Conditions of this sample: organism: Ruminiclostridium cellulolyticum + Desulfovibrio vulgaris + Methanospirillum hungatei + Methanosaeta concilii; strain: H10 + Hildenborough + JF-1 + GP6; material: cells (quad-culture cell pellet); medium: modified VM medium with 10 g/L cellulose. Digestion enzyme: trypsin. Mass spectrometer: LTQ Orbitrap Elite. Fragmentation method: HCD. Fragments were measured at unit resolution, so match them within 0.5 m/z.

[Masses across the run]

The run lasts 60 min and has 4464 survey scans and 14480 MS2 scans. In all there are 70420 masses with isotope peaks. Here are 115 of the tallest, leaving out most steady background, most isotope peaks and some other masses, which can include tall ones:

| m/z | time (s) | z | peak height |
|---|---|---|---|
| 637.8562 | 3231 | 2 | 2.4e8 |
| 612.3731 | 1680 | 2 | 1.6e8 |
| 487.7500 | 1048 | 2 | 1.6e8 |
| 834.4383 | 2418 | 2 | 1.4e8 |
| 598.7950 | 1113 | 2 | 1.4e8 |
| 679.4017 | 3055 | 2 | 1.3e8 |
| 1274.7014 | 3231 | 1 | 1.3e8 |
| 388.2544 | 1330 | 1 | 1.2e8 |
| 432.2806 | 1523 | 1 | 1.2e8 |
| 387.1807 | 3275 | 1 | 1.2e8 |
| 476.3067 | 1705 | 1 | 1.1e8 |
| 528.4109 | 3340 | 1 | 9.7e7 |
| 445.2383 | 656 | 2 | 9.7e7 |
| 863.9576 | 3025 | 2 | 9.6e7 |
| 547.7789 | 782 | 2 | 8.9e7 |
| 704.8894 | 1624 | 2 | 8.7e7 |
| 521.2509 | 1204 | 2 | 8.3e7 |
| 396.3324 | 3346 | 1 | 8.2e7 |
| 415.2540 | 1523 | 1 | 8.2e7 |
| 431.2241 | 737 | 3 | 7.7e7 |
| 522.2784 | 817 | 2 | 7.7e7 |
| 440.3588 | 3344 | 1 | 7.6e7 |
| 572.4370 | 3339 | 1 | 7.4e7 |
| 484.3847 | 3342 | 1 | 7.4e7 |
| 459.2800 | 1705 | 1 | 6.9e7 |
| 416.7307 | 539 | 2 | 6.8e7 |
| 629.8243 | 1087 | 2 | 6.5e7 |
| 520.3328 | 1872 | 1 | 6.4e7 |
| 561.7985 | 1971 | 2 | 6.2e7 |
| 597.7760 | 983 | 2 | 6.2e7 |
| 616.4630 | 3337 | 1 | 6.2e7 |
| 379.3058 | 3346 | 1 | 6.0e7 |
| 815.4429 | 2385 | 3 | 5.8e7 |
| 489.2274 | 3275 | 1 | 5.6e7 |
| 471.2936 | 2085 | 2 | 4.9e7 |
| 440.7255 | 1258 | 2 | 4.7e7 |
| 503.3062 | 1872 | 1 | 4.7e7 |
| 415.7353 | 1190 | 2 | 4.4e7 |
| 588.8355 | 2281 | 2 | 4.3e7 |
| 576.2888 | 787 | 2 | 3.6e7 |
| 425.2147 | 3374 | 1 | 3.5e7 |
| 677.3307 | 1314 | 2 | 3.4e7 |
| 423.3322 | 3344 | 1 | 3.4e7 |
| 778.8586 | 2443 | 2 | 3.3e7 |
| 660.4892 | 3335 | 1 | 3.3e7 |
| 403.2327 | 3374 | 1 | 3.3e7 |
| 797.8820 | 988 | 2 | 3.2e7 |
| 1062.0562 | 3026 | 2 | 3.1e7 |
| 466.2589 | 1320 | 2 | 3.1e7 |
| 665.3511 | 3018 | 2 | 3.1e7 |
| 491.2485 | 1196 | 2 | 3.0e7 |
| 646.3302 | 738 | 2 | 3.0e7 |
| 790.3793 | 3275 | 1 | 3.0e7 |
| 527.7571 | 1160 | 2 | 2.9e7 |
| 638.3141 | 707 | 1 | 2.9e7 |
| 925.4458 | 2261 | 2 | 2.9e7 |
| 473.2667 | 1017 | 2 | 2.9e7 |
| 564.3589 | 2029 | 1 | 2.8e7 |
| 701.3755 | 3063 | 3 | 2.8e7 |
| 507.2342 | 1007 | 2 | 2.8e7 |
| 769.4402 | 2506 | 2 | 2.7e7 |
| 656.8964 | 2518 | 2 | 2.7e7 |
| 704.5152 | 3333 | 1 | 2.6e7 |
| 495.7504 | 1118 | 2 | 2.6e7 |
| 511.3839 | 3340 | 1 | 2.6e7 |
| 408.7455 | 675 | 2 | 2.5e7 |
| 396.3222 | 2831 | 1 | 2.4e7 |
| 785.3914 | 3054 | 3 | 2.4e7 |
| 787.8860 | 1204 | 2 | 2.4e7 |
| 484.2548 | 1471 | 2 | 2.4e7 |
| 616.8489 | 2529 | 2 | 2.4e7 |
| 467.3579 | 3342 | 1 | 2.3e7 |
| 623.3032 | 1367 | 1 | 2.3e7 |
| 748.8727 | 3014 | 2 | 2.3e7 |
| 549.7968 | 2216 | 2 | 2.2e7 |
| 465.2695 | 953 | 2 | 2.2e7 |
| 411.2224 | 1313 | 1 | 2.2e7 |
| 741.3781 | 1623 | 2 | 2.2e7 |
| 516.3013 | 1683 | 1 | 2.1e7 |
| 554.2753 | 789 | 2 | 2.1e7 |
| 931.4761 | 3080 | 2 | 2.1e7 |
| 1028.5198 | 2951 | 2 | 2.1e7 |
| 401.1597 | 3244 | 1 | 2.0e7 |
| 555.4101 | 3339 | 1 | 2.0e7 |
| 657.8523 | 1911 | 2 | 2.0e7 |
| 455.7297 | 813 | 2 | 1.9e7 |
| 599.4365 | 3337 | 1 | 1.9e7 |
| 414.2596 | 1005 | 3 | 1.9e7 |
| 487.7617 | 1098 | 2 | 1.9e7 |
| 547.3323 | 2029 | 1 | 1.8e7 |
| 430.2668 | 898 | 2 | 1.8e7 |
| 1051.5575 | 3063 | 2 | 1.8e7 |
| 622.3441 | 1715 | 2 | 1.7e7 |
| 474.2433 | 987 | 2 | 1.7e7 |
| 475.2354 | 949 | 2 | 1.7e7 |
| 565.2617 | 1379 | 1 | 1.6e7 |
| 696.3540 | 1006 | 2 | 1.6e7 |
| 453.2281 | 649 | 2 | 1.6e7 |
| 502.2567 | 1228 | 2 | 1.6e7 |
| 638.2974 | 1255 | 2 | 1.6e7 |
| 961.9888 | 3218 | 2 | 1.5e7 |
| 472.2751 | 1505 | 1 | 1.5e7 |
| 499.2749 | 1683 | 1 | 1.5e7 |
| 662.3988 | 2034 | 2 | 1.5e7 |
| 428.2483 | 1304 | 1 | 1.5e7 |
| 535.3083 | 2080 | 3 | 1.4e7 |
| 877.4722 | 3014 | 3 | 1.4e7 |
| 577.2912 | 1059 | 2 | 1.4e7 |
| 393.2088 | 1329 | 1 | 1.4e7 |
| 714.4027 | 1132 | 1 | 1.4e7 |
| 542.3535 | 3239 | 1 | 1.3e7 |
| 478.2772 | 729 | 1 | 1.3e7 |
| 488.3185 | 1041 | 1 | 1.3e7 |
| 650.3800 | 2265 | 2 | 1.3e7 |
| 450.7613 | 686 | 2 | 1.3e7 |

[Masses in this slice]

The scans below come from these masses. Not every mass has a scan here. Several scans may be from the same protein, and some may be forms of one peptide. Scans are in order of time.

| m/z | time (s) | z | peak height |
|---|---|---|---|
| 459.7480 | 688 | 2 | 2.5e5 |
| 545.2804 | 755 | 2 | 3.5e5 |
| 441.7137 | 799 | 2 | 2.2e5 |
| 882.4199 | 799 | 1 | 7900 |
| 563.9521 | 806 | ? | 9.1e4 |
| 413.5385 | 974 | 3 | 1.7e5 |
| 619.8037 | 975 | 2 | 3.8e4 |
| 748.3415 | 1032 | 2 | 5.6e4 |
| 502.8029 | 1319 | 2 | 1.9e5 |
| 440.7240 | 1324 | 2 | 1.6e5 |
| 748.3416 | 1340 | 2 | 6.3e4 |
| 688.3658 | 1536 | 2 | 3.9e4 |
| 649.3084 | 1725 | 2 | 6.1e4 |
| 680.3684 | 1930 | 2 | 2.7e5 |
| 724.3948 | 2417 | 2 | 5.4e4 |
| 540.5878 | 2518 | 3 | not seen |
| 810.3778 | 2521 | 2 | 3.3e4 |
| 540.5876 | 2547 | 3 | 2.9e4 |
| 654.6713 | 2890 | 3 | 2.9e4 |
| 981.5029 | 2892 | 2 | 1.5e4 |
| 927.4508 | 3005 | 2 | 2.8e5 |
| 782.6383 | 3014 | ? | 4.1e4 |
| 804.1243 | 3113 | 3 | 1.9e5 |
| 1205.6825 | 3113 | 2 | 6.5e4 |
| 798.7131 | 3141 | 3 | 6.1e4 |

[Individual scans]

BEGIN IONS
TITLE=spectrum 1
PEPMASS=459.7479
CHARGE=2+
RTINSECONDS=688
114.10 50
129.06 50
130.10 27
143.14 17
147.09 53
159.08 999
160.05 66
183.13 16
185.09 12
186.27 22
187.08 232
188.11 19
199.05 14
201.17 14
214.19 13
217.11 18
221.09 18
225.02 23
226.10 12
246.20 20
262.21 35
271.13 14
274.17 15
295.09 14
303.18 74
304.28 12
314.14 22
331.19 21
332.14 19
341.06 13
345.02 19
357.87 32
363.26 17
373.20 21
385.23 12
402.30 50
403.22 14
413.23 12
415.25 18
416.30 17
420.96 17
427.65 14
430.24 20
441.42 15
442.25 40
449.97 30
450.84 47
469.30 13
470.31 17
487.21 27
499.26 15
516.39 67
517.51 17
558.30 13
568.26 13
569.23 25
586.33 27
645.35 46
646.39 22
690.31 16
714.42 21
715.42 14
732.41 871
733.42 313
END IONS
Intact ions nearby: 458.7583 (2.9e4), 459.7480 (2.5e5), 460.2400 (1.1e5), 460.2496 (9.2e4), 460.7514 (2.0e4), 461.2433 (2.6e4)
Candidates, best first:
#1 SVSENVGVK (99%)
Identified fragments:
129.06: y1-H2O+
147.09: y1+
159.08: a2+
187.08: b2+
303.18: y3+
402.30: y4+
450.84: precursor-H2O++
516.39: y5+
517.51: y5+ iso1
714.42: y7-H2O+
732.41: y7+
733.42: y7+ iso1

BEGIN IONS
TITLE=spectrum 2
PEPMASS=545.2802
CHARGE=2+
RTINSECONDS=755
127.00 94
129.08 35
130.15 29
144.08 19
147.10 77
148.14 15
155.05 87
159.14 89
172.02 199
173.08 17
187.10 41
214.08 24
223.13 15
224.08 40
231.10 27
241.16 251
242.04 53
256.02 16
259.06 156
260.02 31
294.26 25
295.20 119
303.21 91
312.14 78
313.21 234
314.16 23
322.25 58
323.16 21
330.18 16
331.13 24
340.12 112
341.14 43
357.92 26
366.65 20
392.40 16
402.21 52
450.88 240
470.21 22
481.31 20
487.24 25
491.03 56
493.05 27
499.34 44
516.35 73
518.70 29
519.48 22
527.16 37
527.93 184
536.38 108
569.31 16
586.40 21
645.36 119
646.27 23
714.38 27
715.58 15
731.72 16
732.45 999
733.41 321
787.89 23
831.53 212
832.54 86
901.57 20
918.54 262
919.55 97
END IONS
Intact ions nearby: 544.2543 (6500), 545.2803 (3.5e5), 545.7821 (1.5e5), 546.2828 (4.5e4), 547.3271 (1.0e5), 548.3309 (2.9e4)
Relative to scan 1, the neutral mass is about 171.06 Da heavier. The peaks in common include that scan's y1+, y3+, y4+, y5+ and y7+.
Candidates, best first:
#1 GNSVSENVGVK (99%)
Identified fragments:
129.08: y1-H2O+
144.08: a2+
147.10: y1+
155.05: b2-NH3+
172.02: b2+
231.10: a3+
241.16: b3-H2O+
259.06: b3+
303.21: y3+
340.12: b4-H2O+
402.21: y4+
450.88: y9-H2O++
499.34: y5-NH3+
516.35: y5+
536.38: precursor-H2O++
645.36: y6+
646.27: y6+ iso1
714.38: y7-H2O+
732.45: y7+
733.41: y7+ iso1
831.53: y8+
832.54: y8+ iso1
918.54: y9+
919.55: y9+ iso1

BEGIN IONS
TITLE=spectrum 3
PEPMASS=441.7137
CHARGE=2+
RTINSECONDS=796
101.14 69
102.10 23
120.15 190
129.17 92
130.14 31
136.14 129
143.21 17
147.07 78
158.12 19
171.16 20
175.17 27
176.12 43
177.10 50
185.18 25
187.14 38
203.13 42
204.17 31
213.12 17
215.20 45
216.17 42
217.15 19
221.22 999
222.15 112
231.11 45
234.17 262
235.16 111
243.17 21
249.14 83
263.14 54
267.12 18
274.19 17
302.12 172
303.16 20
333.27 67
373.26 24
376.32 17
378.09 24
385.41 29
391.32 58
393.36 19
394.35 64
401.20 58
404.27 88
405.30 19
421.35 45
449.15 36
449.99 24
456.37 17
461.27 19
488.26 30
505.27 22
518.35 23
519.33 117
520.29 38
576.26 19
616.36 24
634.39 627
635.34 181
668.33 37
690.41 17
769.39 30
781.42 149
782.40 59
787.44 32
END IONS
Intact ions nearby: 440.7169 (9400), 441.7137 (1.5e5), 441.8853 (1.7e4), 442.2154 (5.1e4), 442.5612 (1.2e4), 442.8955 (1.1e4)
Candidates, best first:
#1 TFDDAVSK (99%)
Identified fragments:
120.15: immonium F
129.17: y1-H2O+
147.07: y1+
221.22: a2+
231.11: b2-H2O+
234.17: y2+
249.14: b2+
333.27: y3+
391.32: y7++
404.27: y4+
405.30: y4+ iso1
519.33: y5+
520.29: y5+ iso1
616.36: y6-H2O+
634.39: y6+
635.34: y6+ iso1
781.42: y7+
782.40: y7+ iso1

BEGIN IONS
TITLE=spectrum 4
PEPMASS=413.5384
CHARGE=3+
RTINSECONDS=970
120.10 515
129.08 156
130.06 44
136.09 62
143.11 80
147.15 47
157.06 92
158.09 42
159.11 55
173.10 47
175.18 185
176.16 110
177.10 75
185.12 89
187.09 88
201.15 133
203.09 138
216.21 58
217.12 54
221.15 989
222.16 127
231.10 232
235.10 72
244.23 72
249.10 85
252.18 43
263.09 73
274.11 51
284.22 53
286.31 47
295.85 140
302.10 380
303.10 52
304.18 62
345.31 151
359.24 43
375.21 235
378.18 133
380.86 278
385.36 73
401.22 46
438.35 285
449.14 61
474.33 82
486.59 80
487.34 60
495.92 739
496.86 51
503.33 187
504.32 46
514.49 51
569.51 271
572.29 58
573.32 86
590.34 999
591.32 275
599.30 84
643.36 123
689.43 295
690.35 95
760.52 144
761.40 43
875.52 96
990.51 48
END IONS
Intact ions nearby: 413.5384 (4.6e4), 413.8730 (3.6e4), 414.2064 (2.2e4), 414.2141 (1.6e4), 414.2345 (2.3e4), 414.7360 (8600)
Compared with scan 3, this peptide measures about 356.18 Da heavier. Shared peaks include scan 3's b2+. Moved by the same mass: that scan's y1+ to 503.33 (y4+ here), y2+ to 590.34 (y5+ here), y3+ to 689.43 (y6+ here), y4+ to 760.52 (y7+ here), y5+ to 875.52 (y8+ here).
Candidates, best first:
#1 TFDDAVSKAER (99%)
Identified fragments:
120.10: immonium F
157.06: y1-H2O+
175.18: y1+
221.15: a2+
231.10: b2-H2O+
249.10: b2+
252.18: y4++
295.85: y5++
304.18: y2+
345.31: y6++
375.21: y3+
380.86: y7++
438.35: y8++
495.92: y9++
503.33: y4+
504.32: y4+ iso1
569.51: y10++
573.32: y5-NH3+
590.34: y5+
591.32: y5+ iso1
689.43: y6+
690.35: y6+ iso1
760.52: y7+
761.40: y7+ iso1
875.52: y8+
990.51: y9+

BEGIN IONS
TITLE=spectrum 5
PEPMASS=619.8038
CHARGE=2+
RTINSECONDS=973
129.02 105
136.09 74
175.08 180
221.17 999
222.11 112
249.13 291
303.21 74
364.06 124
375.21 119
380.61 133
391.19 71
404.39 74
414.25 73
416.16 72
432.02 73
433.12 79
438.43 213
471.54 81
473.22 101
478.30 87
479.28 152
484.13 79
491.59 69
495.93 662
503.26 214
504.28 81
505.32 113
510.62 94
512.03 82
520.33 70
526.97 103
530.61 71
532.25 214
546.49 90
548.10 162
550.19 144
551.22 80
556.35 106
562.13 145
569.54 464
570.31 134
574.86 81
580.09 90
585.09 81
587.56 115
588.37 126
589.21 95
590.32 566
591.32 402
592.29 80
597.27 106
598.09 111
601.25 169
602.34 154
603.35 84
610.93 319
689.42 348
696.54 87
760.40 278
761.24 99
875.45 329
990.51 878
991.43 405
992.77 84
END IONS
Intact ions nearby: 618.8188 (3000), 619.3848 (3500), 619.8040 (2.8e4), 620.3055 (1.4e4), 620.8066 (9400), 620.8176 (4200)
The same neutral mass as scan 4, at another charge and at about the same time. Recurring here: scan 4's y5+, y6+, y7+, y8+, y8++, y9+, y9++ and y10++.
Candidates, best first:
#1 TFDDAVSKAER (99%)
Identified fragments:
175.08: y1+
221.17: a2+
249.13: b2+
364.06: b3+
375.21: y3+
438.43: y8++
479.28: b4+
495.93: y9++
503.26: y4+
504.28: y4+ iso1
532.25: b5-H2O+
550.19: b5+
569.54: y10++
590.32: y5+
610.93: precursor-H2O++
689.42: y6+
760.40: y7+
761.24: y7+ iso1
875.45: y8+
990.51: y9+
991.43: y9+ iso1

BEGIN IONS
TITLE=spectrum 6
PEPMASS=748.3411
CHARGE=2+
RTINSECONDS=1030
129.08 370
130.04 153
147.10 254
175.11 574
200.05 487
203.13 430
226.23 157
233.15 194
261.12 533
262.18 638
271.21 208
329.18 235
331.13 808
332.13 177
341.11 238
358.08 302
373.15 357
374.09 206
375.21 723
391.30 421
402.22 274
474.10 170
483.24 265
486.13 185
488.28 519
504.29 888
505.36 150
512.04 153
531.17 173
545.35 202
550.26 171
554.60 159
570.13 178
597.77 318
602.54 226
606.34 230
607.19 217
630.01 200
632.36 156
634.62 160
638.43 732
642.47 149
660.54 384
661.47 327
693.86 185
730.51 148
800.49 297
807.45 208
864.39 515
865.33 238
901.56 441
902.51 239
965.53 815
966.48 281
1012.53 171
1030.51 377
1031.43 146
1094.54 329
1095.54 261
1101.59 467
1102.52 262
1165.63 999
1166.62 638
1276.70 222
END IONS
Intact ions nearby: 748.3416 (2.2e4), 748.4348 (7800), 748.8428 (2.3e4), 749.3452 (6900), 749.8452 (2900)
Candidates, best first:
#1 MAQAETGM[Oxidation]GVIEDK (99%)
Identified fragments:
129.08: y1-H2O+
147.10: y1+
175.11: a2+
203.13: b2+
262.18: y2+
331.13: b3+
391.30: y3+
402.22: b4+
483.24: y9++
504.29: y4+
505.36: y4+ iso1
531.17: b5+
632.36: b6+
642.47: y6-H2O+
660.54: y6+
807.45: y7+
864.39: y8+
865.33: y8+ iso1
965.53: y9+
966.48: y9+ iso1
1094.54: y10+
1095.54: y10+ iso1
1165.63: y11+
1166.62: y11+ iso1
1276.70: y12-NH3+

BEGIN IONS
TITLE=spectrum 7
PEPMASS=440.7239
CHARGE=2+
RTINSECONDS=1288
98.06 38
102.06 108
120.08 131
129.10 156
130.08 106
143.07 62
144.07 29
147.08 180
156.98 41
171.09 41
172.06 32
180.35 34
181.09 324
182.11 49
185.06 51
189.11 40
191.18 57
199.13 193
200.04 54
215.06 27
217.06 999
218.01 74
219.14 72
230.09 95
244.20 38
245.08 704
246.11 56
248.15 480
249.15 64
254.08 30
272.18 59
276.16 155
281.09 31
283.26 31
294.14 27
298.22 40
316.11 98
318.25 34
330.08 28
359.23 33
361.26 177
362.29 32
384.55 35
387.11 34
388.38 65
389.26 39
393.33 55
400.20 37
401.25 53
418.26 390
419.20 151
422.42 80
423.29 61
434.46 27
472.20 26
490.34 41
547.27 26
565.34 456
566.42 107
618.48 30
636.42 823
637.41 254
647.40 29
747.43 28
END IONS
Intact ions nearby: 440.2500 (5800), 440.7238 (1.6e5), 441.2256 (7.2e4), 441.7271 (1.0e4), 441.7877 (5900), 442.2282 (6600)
Candidates, best first:
#1 DEAFGITK (99%)
Identified fragments:
120.08: immonium F
129.10: y1-H2O+
147.08: y1+
217.06: a2+
230.09: y2-H2O+
245.08: b2+
248.15: y2+
316.11: b3+
361.26: y3+
362.29: y3+ iso1
400.20: y4-H2O+
401.25: y4-NH3+
418.26: y4+
419.20: y4+ iso1
547.27: y5-H2O+
565.34: y5+
566.42: y5+ iso1
636.42: y6+
637.41: y6+ iso1
747.43: y7-H2O+

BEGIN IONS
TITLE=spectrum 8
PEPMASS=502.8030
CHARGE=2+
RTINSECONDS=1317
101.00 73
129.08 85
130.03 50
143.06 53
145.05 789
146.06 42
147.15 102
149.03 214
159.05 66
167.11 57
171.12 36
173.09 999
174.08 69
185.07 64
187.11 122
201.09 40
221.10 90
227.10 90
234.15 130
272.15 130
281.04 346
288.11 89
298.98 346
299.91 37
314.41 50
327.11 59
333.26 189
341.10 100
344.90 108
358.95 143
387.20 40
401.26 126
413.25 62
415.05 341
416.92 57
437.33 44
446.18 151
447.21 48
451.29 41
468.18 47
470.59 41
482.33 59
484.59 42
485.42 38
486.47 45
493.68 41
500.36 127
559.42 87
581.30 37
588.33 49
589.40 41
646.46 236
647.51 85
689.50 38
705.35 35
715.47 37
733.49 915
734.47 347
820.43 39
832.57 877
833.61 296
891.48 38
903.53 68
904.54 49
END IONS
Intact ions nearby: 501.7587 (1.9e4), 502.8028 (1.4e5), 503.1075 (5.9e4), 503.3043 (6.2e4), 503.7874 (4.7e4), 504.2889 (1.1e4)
Candidates, best first:
#1 TAVSSIIVSK (99%)
Identified fragments:
129.08: y1-H2O+
145.05: a2+
147.15: y1+
173.09: b2+
234.15: y2+
272.15: b3+
333.26: y3+
341.10: b4-H2O+
416.92: y8++
446.18: b5+ or y4+
559.42: y5+
646.46: y6+
647.51: y6+ iso1
715.47: y7-H2O+
733.49: y7+
734.47: y7+ iso1
832.57: y8+
833.61: y8+ iso1
903.53: y9+
904.54: y9+ iso1

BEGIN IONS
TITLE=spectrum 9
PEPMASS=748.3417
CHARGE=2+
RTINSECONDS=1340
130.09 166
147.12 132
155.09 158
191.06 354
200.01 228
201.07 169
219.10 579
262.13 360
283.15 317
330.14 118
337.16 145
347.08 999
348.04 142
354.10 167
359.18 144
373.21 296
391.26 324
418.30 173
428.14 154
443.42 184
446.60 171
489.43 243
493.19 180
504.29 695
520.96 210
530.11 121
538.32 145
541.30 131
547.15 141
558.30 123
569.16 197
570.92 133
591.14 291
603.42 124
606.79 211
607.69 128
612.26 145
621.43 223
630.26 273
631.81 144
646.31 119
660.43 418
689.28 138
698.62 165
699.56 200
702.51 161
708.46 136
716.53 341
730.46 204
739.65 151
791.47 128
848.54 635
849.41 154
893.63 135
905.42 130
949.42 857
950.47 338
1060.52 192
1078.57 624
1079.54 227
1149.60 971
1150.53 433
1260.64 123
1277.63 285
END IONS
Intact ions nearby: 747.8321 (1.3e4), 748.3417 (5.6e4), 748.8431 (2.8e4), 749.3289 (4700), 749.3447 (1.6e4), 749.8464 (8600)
The same precursor as scan 6, but 5 min later. A modification may sit on another residue here, which would move the fragments between the two sites. Recurring here: that scan's y1+, y2+, y3+, y4+ and y6+.
Candidates, best first:
#1 M[Oxidation]AQAETGMGVIEDK (99%)
Identified fragments:
130.09: y1-NH3+
147.12: y1+
191.06: a2+
219.10: b2+
262.13: y2+
330.14: b3-NH3+
347.08: b3+
373.21: y3-H2O+
391.26: y3+
418.30: b4+
504.29: y4+
547.15: b5+
603.42: y5+
630.26: b6-H2O+
660.43: y6+
739.65: precursor-H2O++
791.47: y7+
848.54: y8+
849.41: y8+ iso1
949.42: y9+
950.47: y9+ iso1
1060.52: y10-H2O+
1078.57: y10+
1079.54: y10+ iso1
1149.60: y11+
1150.53: y11+ iso1
1260.64: y12-NH3+
1277.63: y12+

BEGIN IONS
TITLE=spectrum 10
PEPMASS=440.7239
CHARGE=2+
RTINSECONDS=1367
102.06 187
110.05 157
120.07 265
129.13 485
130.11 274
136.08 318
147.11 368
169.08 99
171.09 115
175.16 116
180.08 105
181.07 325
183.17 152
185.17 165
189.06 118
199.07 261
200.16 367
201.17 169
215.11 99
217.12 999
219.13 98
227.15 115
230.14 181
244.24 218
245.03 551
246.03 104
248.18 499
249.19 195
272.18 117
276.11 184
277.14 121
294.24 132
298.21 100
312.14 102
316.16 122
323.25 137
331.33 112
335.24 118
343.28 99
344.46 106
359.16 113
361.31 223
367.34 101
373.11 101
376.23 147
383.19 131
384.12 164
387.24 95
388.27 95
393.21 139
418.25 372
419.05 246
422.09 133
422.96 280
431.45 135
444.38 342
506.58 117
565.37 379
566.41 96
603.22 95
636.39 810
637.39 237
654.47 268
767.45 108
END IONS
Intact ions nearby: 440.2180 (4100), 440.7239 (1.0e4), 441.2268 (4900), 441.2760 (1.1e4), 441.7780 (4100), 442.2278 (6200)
The same precursor as scan 7. The peaks in common include that scan's b2+, b3+, y1+, y2+, y3+, y4+, y5+ and y6+.
Candidates, best first:
#1 DEAFGITK (99%)
Identified fragments:
120.07: immonium F
129.13: y1-H2O+
147.11: y1+
217.12: a2+
227.15: b2-H2O+
230.14: y2-H2O+
245.03: b2+
248.18: y2+
298.21: b3-H2O+
316.16: b3+
343.28: y3-H2O+
361.31: y3+
383.19: y7++
418.25: y4+
565.37: y5+
566.41: y5+ iso1
636.39: y6+
637.39: y6+ iso1

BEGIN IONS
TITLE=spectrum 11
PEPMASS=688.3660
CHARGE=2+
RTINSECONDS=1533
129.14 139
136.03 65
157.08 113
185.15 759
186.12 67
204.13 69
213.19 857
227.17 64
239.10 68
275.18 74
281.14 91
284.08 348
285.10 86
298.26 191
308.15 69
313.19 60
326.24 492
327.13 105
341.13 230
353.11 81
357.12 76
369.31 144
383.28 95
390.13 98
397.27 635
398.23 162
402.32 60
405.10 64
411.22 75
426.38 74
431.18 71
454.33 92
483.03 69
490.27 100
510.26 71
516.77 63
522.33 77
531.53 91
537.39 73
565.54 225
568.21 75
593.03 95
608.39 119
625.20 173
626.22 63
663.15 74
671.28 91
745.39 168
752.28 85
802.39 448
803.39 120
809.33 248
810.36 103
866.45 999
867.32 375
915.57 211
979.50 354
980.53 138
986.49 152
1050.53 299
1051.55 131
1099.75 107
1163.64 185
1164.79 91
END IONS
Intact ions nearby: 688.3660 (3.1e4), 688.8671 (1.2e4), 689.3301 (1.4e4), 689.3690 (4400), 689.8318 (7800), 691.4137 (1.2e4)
Candidates, best first:
#1 VIIAIGGGSAM[Oxidation]DAGK (99%)
Identified fragments:
129.14: y1-H2O+
185.15: a2+
204.13: y2+
213.19: b2+
275.18: y3+
298.26: a3+
308.15: b3-H2O+
326.24: b3+
369.31: a4+
390.13: y4+
397.27: b4+
398.23: b4+ iso1
490.27: y11++
510.26: b5+
516.77: y12-H2O++
537.39: y5+
608.39: y6+
752.28: y8+
809.33: y9+
810.36: y9+ iso1
866.45: y10+
867.32: y10+ iso1
979.50: y11+
980.53: y11+ iso1
986.49: b11+
1050.53: y12+
1051.55: y12+ iso1
1163.64: y13+
1164.79: y13+ iso1

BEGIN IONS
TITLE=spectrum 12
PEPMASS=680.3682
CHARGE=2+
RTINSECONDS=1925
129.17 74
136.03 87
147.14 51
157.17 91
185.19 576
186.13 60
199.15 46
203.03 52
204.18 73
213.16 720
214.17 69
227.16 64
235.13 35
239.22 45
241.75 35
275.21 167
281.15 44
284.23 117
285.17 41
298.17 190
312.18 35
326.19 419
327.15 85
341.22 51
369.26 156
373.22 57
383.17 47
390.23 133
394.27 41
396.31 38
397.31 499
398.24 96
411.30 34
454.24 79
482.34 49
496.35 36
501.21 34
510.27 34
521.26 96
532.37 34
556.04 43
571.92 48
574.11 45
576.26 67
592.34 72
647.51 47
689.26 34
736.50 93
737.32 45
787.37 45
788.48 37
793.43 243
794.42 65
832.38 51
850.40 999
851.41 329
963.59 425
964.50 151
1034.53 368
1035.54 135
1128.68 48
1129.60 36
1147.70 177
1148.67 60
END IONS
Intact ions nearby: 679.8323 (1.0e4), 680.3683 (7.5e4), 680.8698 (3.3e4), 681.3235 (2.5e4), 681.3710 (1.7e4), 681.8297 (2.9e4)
Against scan 11, this peptide measures about 16.00 Da lighter. Recurring here: scan 11's b2+, b3+, b4+, b5+, y2+, y3+ and y4+. Shifted by that mass: that scan's y5+ to 521.26, y6+ to 592.34, y8+ to 736.50, y9+ to 793.43, y10+ to 850.40.
Candidates, best first:
#1 VIIAIGGGSAMDAGK (99%)
Identified fragments:
129.17: y1-H2O+
147.14: y1+
185.19: a2+
204.18: y2+
213.16: b2+
275.21: y3+
298.17: a3+
326.19: b3+
373.22: y4-NH3+
390.23: y4+
397.31: b4+
398.24: b4+ iso1
510.27: b5+
521.26: y5+
592.34: y6+
736.50: y8+
737.32: y8+ iso1
793.43: y9+
794.42: y9+ iso1
832.38: y10-H2O+
850.40: y10+
851.41: y10+ iso1
963.59: y11+
964.50: y11+ iso1
1034.53: y12+
1035.54: y12+ iso1
1128.68: a13+
1147.70: y13+
1148.67: y13+ iso1

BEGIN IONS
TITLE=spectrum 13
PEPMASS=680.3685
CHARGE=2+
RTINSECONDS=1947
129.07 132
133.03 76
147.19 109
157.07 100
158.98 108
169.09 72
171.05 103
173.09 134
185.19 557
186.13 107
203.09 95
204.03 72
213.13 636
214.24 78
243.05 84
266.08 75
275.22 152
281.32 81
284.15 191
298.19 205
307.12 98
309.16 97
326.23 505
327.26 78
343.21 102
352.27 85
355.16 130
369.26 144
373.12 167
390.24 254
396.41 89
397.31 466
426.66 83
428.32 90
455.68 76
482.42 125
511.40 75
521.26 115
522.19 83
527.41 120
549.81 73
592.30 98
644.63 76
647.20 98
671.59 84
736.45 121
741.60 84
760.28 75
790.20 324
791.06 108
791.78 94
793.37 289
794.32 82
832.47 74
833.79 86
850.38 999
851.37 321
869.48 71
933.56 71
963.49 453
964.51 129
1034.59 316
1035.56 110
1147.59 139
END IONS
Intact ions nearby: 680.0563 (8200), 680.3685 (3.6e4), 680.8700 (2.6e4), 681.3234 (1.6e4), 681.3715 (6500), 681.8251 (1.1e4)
The same precursor as scan 12 and at about the same time. Recurring here: scan 12's y5+, y6+, y8+, y9+, y10+, y11+, y12+ and y13+.
Candidates, best first:
#1 VIIAIGGGSAMDAGK (99%)
Identified fragments:
147.19: y1+
185.19: a2+
213.13: b2+
275.22: y3+
298.19: a3+
326.23: b3+
373.12: y4-NH3+
390.24: y4+
397.31: b4+
482.42: a5+ or y11++
521.26: y5+
592.30: y6+
671.59: precursor-H2O++
736.45: y8+
793.37: y9+
794.32: y9+ iso1
832.47: y10-H2O+
850.38: y10+
851.37: y10+ iso1
963.49: y11+
964.51: y11+ iso1
1034.59: y12+
1035.56: y12+ iso1
1147.59: y13+

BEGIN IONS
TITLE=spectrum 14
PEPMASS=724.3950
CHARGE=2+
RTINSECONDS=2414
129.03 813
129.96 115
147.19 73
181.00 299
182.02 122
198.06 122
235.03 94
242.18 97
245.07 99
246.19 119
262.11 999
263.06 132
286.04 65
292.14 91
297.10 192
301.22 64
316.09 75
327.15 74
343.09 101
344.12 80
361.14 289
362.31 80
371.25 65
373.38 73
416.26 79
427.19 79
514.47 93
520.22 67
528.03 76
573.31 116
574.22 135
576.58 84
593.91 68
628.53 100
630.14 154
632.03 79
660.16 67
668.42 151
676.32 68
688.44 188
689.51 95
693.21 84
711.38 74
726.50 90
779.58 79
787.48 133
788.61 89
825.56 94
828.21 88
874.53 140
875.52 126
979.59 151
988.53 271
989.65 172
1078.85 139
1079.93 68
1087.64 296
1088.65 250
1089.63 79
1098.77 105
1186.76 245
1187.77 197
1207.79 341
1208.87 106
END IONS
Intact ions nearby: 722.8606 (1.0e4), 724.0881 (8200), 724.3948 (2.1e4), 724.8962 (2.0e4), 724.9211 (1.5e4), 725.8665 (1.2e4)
Candidates, best first:
#1 NM[Oxidation]VVNSVDTLLVK (99%)
Identified fragments:
129.03: y1-H2O+
147.19: y1+
245.07: b2-NH3+
246.19: y2+
262.11: b2+
343.09: b3-H2O+
361.14: b3+
362.31: b3+ iso1
573.31: y5+
574.22: b5+
593.91: y11++
688.44: y6+
689.51: y6+ iso1
787.48: y7+
874.53: y8+
988.53: y9+
989.65: y9+ iso1
1087.64: y10+
1088.65: y10+ iso1
1186.76: y11+
1187.77: y11+ iso1

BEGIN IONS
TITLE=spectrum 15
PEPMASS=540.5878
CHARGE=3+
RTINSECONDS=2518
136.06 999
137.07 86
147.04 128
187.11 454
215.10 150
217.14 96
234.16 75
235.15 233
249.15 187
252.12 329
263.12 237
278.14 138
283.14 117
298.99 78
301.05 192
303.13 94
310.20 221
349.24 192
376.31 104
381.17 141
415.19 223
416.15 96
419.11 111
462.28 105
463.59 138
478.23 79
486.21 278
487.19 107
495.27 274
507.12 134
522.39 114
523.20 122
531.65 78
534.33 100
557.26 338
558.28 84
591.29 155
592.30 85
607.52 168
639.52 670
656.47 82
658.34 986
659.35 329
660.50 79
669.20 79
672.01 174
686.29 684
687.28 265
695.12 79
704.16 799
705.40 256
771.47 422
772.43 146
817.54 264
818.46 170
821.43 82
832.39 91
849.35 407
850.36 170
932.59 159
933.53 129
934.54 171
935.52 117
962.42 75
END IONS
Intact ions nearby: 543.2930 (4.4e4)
Candidates, best first:
#1 NHYAAEYIYNAYK (99%)
Identified fragments:
136.06: immonium Y
147.04: y1+
234.16: b2-H2O+
252.12: b2+
310.20: y2+
381.17: y3+
415.19: b3+
478.23: y4-NH3+
486.21: b4+
487.19: b4+ iso1
495.27: y4+
557.26: b5+
558.28: b5+ iso1
658.34: y5+
659.35: y5+ iso1
669.20: b6-NH3+
686.29: b6+
687.28: b6+ iso1
771.47: y6+
772.43: y6+ iso1
849.35: b7+
850.36: b7+ iso1
934.54: y7+
935.52: y7+ iso1
962.42: b8+

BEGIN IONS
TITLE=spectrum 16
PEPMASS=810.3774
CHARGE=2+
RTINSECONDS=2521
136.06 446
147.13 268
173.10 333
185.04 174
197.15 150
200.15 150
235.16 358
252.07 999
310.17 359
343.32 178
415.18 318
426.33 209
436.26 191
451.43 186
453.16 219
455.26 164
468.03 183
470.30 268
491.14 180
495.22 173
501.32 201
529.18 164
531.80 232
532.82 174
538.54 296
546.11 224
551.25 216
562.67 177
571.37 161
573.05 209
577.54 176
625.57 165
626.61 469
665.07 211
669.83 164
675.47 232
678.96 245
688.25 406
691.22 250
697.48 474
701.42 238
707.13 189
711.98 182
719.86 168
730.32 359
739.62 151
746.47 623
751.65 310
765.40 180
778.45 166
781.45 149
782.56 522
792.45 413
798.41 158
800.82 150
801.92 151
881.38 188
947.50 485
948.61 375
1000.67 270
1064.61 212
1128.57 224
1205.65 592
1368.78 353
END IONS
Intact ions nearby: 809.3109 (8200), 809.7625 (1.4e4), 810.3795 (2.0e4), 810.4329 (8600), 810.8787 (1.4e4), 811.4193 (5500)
Same neutral mass as scan 15, at another charge and at about the same time. Recurring here: scan 15's b2+, b3+, y1+, y2+ and y4+.
Candidates, best first:
#1 NHYAAEYIYNAYK (98%)
Identified fragments:
136.06: immonium Y
147.13: y1+
235.16: b2-NH3+
252.07: b2+
310.17: y2+
415.18: b3+
495.22: y4+
529.18: a5+
1205.65: y10+
1368.78: y11+

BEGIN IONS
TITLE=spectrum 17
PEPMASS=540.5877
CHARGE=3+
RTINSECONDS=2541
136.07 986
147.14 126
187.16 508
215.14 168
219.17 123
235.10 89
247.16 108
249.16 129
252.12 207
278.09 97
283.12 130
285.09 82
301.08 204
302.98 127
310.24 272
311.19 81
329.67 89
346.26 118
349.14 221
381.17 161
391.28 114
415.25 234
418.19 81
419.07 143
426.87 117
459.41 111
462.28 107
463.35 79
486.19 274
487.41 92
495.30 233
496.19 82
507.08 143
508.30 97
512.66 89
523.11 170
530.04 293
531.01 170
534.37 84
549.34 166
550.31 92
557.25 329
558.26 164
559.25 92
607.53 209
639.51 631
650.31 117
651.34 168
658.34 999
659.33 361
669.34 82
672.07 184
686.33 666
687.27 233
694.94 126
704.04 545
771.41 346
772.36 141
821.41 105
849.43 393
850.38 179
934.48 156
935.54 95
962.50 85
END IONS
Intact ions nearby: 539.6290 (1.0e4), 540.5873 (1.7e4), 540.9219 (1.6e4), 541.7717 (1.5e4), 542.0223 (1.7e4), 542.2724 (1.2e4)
The same precursor as scan 15 and at about the same time. Recurring here: scan 15's b8+, y1+, y2+, y3+, y4+, y5+, y6+ and y7+.
Candidates, best first:
#1 NHYAAEYIYNAYK (99%)
Identified fragments:
136.07: immonium Y
147.14: y1+
235.10: b2-NH3+
252.12: b2+
310.24: y2+
329.67: y5++
381.17: y3+
415.25: b3+
486.19: b4+
495.30: y4+
496.19: y4+ iso1
557.25: b5+
558.26: b5+ iso1
658.34: y5+
659.33: y5+ iso1
686.33: b6+
687.27: b6+ iso1
771.41: y6+
772.36: y6+ iso1
849.43: b7+
850.38: b7+ iso1
934.48: y7+
935.54: y7+ iso1
962.50: b8+

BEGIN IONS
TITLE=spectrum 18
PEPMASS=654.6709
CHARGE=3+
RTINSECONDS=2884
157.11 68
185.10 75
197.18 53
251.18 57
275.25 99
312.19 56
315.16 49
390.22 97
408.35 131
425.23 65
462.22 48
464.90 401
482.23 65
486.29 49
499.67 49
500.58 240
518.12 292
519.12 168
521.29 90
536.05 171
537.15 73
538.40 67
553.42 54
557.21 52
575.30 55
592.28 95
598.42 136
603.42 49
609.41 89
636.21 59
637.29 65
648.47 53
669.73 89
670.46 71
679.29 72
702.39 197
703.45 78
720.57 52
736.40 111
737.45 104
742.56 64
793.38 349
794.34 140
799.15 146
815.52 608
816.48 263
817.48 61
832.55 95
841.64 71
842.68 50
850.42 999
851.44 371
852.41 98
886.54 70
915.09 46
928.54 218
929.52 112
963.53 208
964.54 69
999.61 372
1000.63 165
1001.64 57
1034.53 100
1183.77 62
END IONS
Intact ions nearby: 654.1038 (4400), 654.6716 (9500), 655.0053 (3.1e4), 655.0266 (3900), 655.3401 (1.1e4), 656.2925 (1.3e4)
Against scan 13, the neutral mass is about 602.27 Da heavier. Shared peaks include that scan's y4+, y5+, y6+, y8+, y9+, y10+, y11+ and y12+. Moved by the same mass: scan 13's b2+ to 815.52 (b7+ here), b3+ to 928.54 (b8+ here), b4+ to 999.61 (b9+ here).
Candidates, best first:
#1 DFKPDVIIAIGGGSAMDAGK (99%)
Identified fragments:
275.25: y3+
390.22: y4+
408.35: b7++
464.90: b8++
482.23: y11++
500.58: b9++
518.12: y12++
521.29: y5+
592.28: y6+
603.42: b5+
679.29: y7+
702.39: b6+
703.45: b6+ iso1
736.40: y8+
793.38: y9+
794.34: y9+ iso1
815.52: b7+
816.48: b7+ iso1
841.64: y18-H2O++
850.42: y10+
851.44: y10+ iso1
915.09: y19-H2O++
928.54: b8+
929.52: b8+ iso1
963.53: y11+
964.54: y11+ iso1
999.61: b9+
1000.63: b9+ iso1
1034.53: y12+

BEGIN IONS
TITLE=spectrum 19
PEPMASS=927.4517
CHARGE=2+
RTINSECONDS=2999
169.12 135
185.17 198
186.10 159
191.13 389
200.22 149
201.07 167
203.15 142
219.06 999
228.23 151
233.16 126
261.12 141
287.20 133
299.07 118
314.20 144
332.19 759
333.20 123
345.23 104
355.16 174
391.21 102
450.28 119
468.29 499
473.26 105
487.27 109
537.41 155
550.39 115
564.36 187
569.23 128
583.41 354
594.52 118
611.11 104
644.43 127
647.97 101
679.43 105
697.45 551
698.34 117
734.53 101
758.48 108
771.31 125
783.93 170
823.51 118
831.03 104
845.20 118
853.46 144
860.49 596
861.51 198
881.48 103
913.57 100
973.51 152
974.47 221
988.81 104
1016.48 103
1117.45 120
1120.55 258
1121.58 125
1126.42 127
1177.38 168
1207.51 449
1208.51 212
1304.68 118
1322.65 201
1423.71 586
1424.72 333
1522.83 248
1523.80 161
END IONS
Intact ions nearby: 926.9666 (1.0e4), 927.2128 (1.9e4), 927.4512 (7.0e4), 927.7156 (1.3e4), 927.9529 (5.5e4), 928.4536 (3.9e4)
Candidates, best first:
#1 AFIVTDSFLYNN[Deamidated]GYTK (98%)
Identified fragments:
191.13: a2+
201.07: b2-H2O+
219.06: b2+
314.20: b3-H2O+
332.19: b3+
450.28: y4-H2O+
468.29: y4+
487.27: y8++
583.41: y5+
679.43: y6-H2O+
697.45: y6+
698.34: y6+ iso1
734.53: b7+
860.49: y7+
861.51: y7+ iso1
881.48: b8+
973.51: y8+
1120.55: y9+
1121.58: y9+ iso1
1207.51: y10+
1208.51: y10+ iso1
1304.68: y11-H2O+
1322.65: y11+
1423.71: y12+
1424.72: y12+ iso1
1522.83: y13+
1523.80: y13+ iso1

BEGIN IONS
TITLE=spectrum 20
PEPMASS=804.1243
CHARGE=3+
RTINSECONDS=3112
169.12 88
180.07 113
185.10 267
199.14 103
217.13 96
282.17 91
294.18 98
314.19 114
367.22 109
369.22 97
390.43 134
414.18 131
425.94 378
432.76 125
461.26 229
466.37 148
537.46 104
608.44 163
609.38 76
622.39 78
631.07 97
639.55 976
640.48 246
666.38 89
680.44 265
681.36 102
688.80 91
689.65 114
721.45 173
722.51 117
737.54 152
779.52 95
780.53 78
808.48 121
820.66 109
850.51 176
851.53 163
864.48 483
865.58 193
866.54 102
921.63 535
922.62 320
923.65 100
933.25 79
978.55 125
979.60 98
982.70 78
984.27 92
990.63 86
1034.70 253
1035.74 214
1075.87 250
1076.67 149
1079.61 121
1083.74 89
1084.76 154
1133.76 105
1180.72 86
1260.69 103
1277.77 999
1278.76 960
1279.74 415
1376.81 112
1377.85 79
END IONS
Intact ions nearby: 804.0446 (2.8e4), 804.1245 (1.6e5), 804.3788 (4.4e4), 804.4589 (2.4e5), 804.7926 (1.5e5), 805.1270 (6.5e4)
Candidates, best first:
#1 IAEPLGVVAAIVPTTNPTSTAIFK (99%)
Identified fragments:
185.10: b2+
294.18: y2+
314.19: b3+
425.94: b9++
432.76: y8++
639.55: y12++
666.38: y6+
680.44: b7+
681.36: b7+ iso1
688.80: y13++
779.52: b8+
850.51: b9+
864.48: y8+
865.58: y8+ iso1
921.63: b10+
922.62: b10+ iso1
978.55: y9+
979.60: y9+ iso1
1034.70: b11+
1079.61: y10+
1133.76: b12+
1180.72: y11+
1260.69: y12-NH3+
1277.77: y12+
1278.76: y12+ iso1
1376.81: y13+
1377.85: y13+ iso1

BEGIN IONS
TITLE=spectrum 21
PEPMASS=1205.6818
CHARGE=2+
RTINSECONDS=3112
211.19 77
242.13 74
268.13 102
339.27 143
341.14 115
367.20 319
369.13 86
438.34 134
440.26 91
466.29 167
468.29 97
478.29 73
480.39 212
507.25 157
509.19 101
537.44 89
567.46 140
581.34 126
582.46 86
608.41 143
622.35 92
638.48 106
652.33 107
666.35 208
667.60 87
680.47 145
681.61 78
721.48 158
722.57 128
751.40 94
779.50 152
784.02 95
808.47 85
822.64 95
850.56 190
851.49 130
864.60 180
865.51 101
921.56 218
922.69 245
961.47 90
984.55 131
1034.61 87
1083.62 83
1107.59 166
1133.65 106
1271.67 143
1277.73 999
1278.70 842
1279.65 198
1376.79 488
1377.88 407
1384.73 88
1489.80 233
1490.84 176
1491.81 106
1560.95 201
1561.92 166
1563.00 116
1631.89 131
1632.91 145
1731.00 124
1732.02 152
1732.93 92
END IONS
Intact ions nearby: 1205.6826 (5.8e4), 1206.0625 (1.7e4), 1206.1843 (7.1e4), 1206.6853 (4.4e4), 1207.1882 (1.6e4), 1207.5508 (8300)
The same neutral mass as scan 20, in a different charge state and at about the same time. The peaks in common include scan 20's b9+, b10+, b11+, b12+, y6+, y8+, y12+ and y13+.
Candidates, best first:
#1 IAEPLGVVAAIVPTTNPTSTAIFK (90%)
Identified fragments:
478.29: y4+
581.34: b6+
666.35: y6+
680.47: b7+
681.61: b7+ iso1
779.50: b8+
822.64: a9+
850.56: b9+
851.49: b9+ iso1
864.60: y8+
865.51: y8+ iso1
921.56: b10+
961.47: y9-NH3+
1034.61: b11+
1133.65: b12+
1277.73: y12+
1278.70: y12+ iso1
1376.79: y13+
1377.88: y13+ iso1
1489.80: y14+
1490.84: y14+ iso1
1560.95: y15+
1561.92: y15+ iso1
1631.89: y16+
1632.91: y16+ iso1
1731.00: y17+
1732.02: y17+ iso1

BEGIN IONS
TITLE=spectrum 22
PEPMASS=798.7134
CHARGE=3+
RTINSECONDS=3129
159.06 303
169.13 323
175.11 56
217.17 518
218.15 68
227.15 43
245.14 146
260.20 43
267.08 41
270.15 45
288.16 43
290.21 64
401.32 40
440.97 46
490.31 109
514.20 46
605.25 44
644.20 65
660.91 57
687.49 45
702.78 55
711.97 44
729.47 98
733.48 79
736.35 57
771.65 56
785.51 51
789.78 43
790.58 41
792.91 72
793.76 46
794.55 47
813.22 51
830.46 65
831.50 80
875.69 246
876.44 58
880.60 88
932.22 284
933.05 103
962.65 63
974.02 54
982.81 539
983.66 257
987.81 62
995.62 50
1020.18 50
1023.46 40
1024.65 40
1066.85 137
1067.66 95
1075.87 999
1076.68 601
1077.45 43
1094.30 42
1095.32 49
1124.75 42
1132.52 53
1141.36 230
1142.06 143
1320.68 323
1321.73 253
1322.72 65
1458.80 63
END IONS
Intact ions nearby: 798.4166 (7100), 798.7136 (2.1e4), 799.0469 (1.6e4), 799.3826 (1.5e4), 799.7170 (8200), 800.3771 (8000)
Candidates, best first:
#1 IMWTLYEHPEVDFQDLAMR (99%)
Identified fragments:
159.06: immonium W
175.11: y1+
217.17: a2+
227.15: b2-H2O+
245.14: b2+
288.16: y2-H2O+
490.31: y4+
514.20: b4-H2O+
605.25: y5+
660.91: y11++
729.47: y12++
733.48: y6+
831.50: b13++
875.69: y14++
880.60: y7+
932.22: y15++
982.81: y16++
995.62: y8+
1066.85: y17-H2O++ or y17-NH3++
1075.87: y17++
1141.36: y18++
1320.68: y11+
1321.73: y11+ iso1

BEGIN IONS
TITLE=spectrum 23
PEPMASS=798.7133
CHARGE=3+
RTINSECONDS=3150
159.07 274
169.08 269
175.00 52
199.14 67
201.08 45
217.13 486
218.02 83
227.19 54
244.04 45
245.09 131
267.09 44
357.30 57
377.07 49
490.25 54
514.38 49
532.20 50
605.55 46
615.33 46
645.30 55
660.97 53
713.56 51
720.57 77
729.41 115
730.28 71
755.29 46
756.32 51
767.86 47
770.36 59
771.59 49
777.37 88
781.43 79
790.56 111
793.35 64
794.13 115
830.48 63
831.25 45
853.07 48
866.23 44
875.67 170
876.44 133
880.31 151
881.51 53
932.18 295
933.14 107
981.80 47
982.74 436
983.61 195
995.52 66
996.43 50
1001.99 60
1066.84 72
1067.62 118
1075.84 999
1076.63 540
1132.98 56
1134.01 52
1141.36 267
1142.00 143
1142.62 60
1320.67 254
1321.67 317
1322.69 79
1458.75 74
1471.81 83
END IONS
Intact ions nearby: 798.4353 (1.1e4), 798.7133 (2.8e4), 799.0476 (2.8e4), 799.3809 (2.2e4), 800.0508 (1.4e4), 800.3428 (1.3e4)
Same precursor as scan 22 and at about the same time. Recurring here: that scan's y11+, y11++, y12++, y14++, y15++, y16++, y17++ and y18++.
Candidates, best first:
#1 IMWTLYEHPEVDFQDLAMR (99%)
Identified fragments:
159.07: immonium W
175.00: y1+
217.13: a2+
227.19: b2-H2O+
245.09: b2+
377.07: y3+
490.25: y4+
532.20: b4+
645.30: b5+
660.97: y11++
729.41: y12++
790.56: b6-H2O+
794.13: y13++
875.67: y14++
880.31: y7+
881.51: y7+ iso1
932.18: y15++
982.74: y16++
995.52: y8+
996.43: y8+ iso1
1075.84: y17++
1141.36: y18++
1320.67: y11+

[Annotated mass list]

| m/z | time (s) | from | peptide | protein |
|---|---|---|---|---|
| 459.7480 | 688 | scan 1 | SVSENVGVK | Aldehyde-alcohol dehydrogenase (B8I0G2) |
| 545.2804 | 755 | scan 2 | GNSVSENVGVK | Aldehyde-alcohol dehydrogenase (B8I0G2) |
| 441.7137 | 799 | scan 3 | TFDDAVSK | Aldehyde-alcohol dehydrogenase (B8I0G2) |
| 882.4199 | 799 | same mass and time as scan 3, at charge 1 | TFDDAVSK | Aldehyde-alcohol dehydrogenase (B8I0G2) |
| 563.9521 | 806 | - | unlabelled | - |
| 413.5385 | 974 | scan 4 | TFDDAVSKAER | Aldehyde-alcohol dehydrogenase (B8I0G2) |
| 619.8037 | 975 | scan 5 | TFDDAVSKAER | Aldehyde-alcohol dehydrogenase (B8I0G2) |
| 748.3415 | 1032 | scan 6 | MAQAETGM[Oxidation]GVIEDK | Aldehyde-alcohol dehydrogenase (B8I0G2) |
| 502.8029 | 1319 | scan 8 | TAVSSIIVSK | Aldehyde-alcohol dehydrogenase (B8I0G2) |
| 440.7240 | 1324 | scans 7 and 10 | DEAFGITK | Aldehyde-alcohol dehydrogenase (B8I0G2) |
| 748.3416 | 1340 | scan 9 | M[Oxidation]AQAETGMGVIEDK | Aldehyde-alcohol dehydrogenase (B8I0G2) |
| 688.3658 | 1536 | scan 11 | VIIAIGGGSAM[Oxidation]DAGK | Aldehyde-alcohol dehydrogenase (B8I0G2) |
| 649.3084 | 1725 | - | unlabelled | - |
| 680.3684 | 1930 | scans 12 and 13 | VIIAIGGGSAMDAGK | Aldehyde-alcohol dehydrogenase (B8I0G2) |
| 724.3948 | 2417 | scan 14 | NM[Oxidation]VVNSVDTLLVK | Aldehyde-alcohol dehydrogenase (B8I0G2) |
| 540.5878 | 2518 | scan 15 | NHYAAEYIYNAYK | Aldehyde-alcohol dehydrogenase (B8I0G2) |
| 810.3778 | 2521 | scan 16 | NHYAAEYIYNAYK | Aldehyde-alcohol dehydrogenase (B8I0G2) |
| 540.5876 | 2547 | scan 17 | NHYAAEYIYNAYK | Aldehyde-alcohol dehydrogenase (B8I0G2) |
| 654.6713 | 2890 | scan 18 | DFKPDVIIAIGGGSAMDAGK | Aldehyde-alcohol dehydrogenase (B8I0G2) |
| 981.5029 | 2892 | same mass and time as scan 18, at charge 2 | DFKPDVIIAIGGGSAMDAGK | Aldehyde-alcohol dehydrogenase (B8I0G2) |
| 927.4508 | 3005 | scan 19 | AFIVTDSFLYNN[Deamidated]GYTK | Aldehyde-alcohol dehydrogenase (B8I0G2) |
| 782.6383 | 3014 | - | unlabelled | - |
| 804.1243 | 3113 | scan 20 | IAEPLGVVAAIVPTTNPTSTAIFK | Aldehyde-alcohol dehydrogenase (B8I0G2) |
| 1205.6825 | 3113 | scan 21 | IAEPLGVVAAIVPTTNPTSTAIFK | Aldehyde-alcohol dehydrogenase (B8I0G2) |
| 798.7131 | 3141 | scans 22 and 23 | IMWTLYEHPEVDFQDLAMR | Aldehyde-alcohol dehydrogenase (B8I0G2) |

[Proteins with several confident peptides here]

- Scans 1, 2, 3, 4, 5, 6, 7, 8, 9, 10, 11, 12, 13, 14, 15, 16, 17, 18, 19, 20, 21, 22 and 23: 14 peptides of Aldehyde-alcohol dehydrogenase (Ccel_3198, B8I0G2). These scans cover residues 5-17, 57-70, 74-86, 97-128, 232-241, 351-361, 429-439, 486-501 and 538-576 of its 867 residues.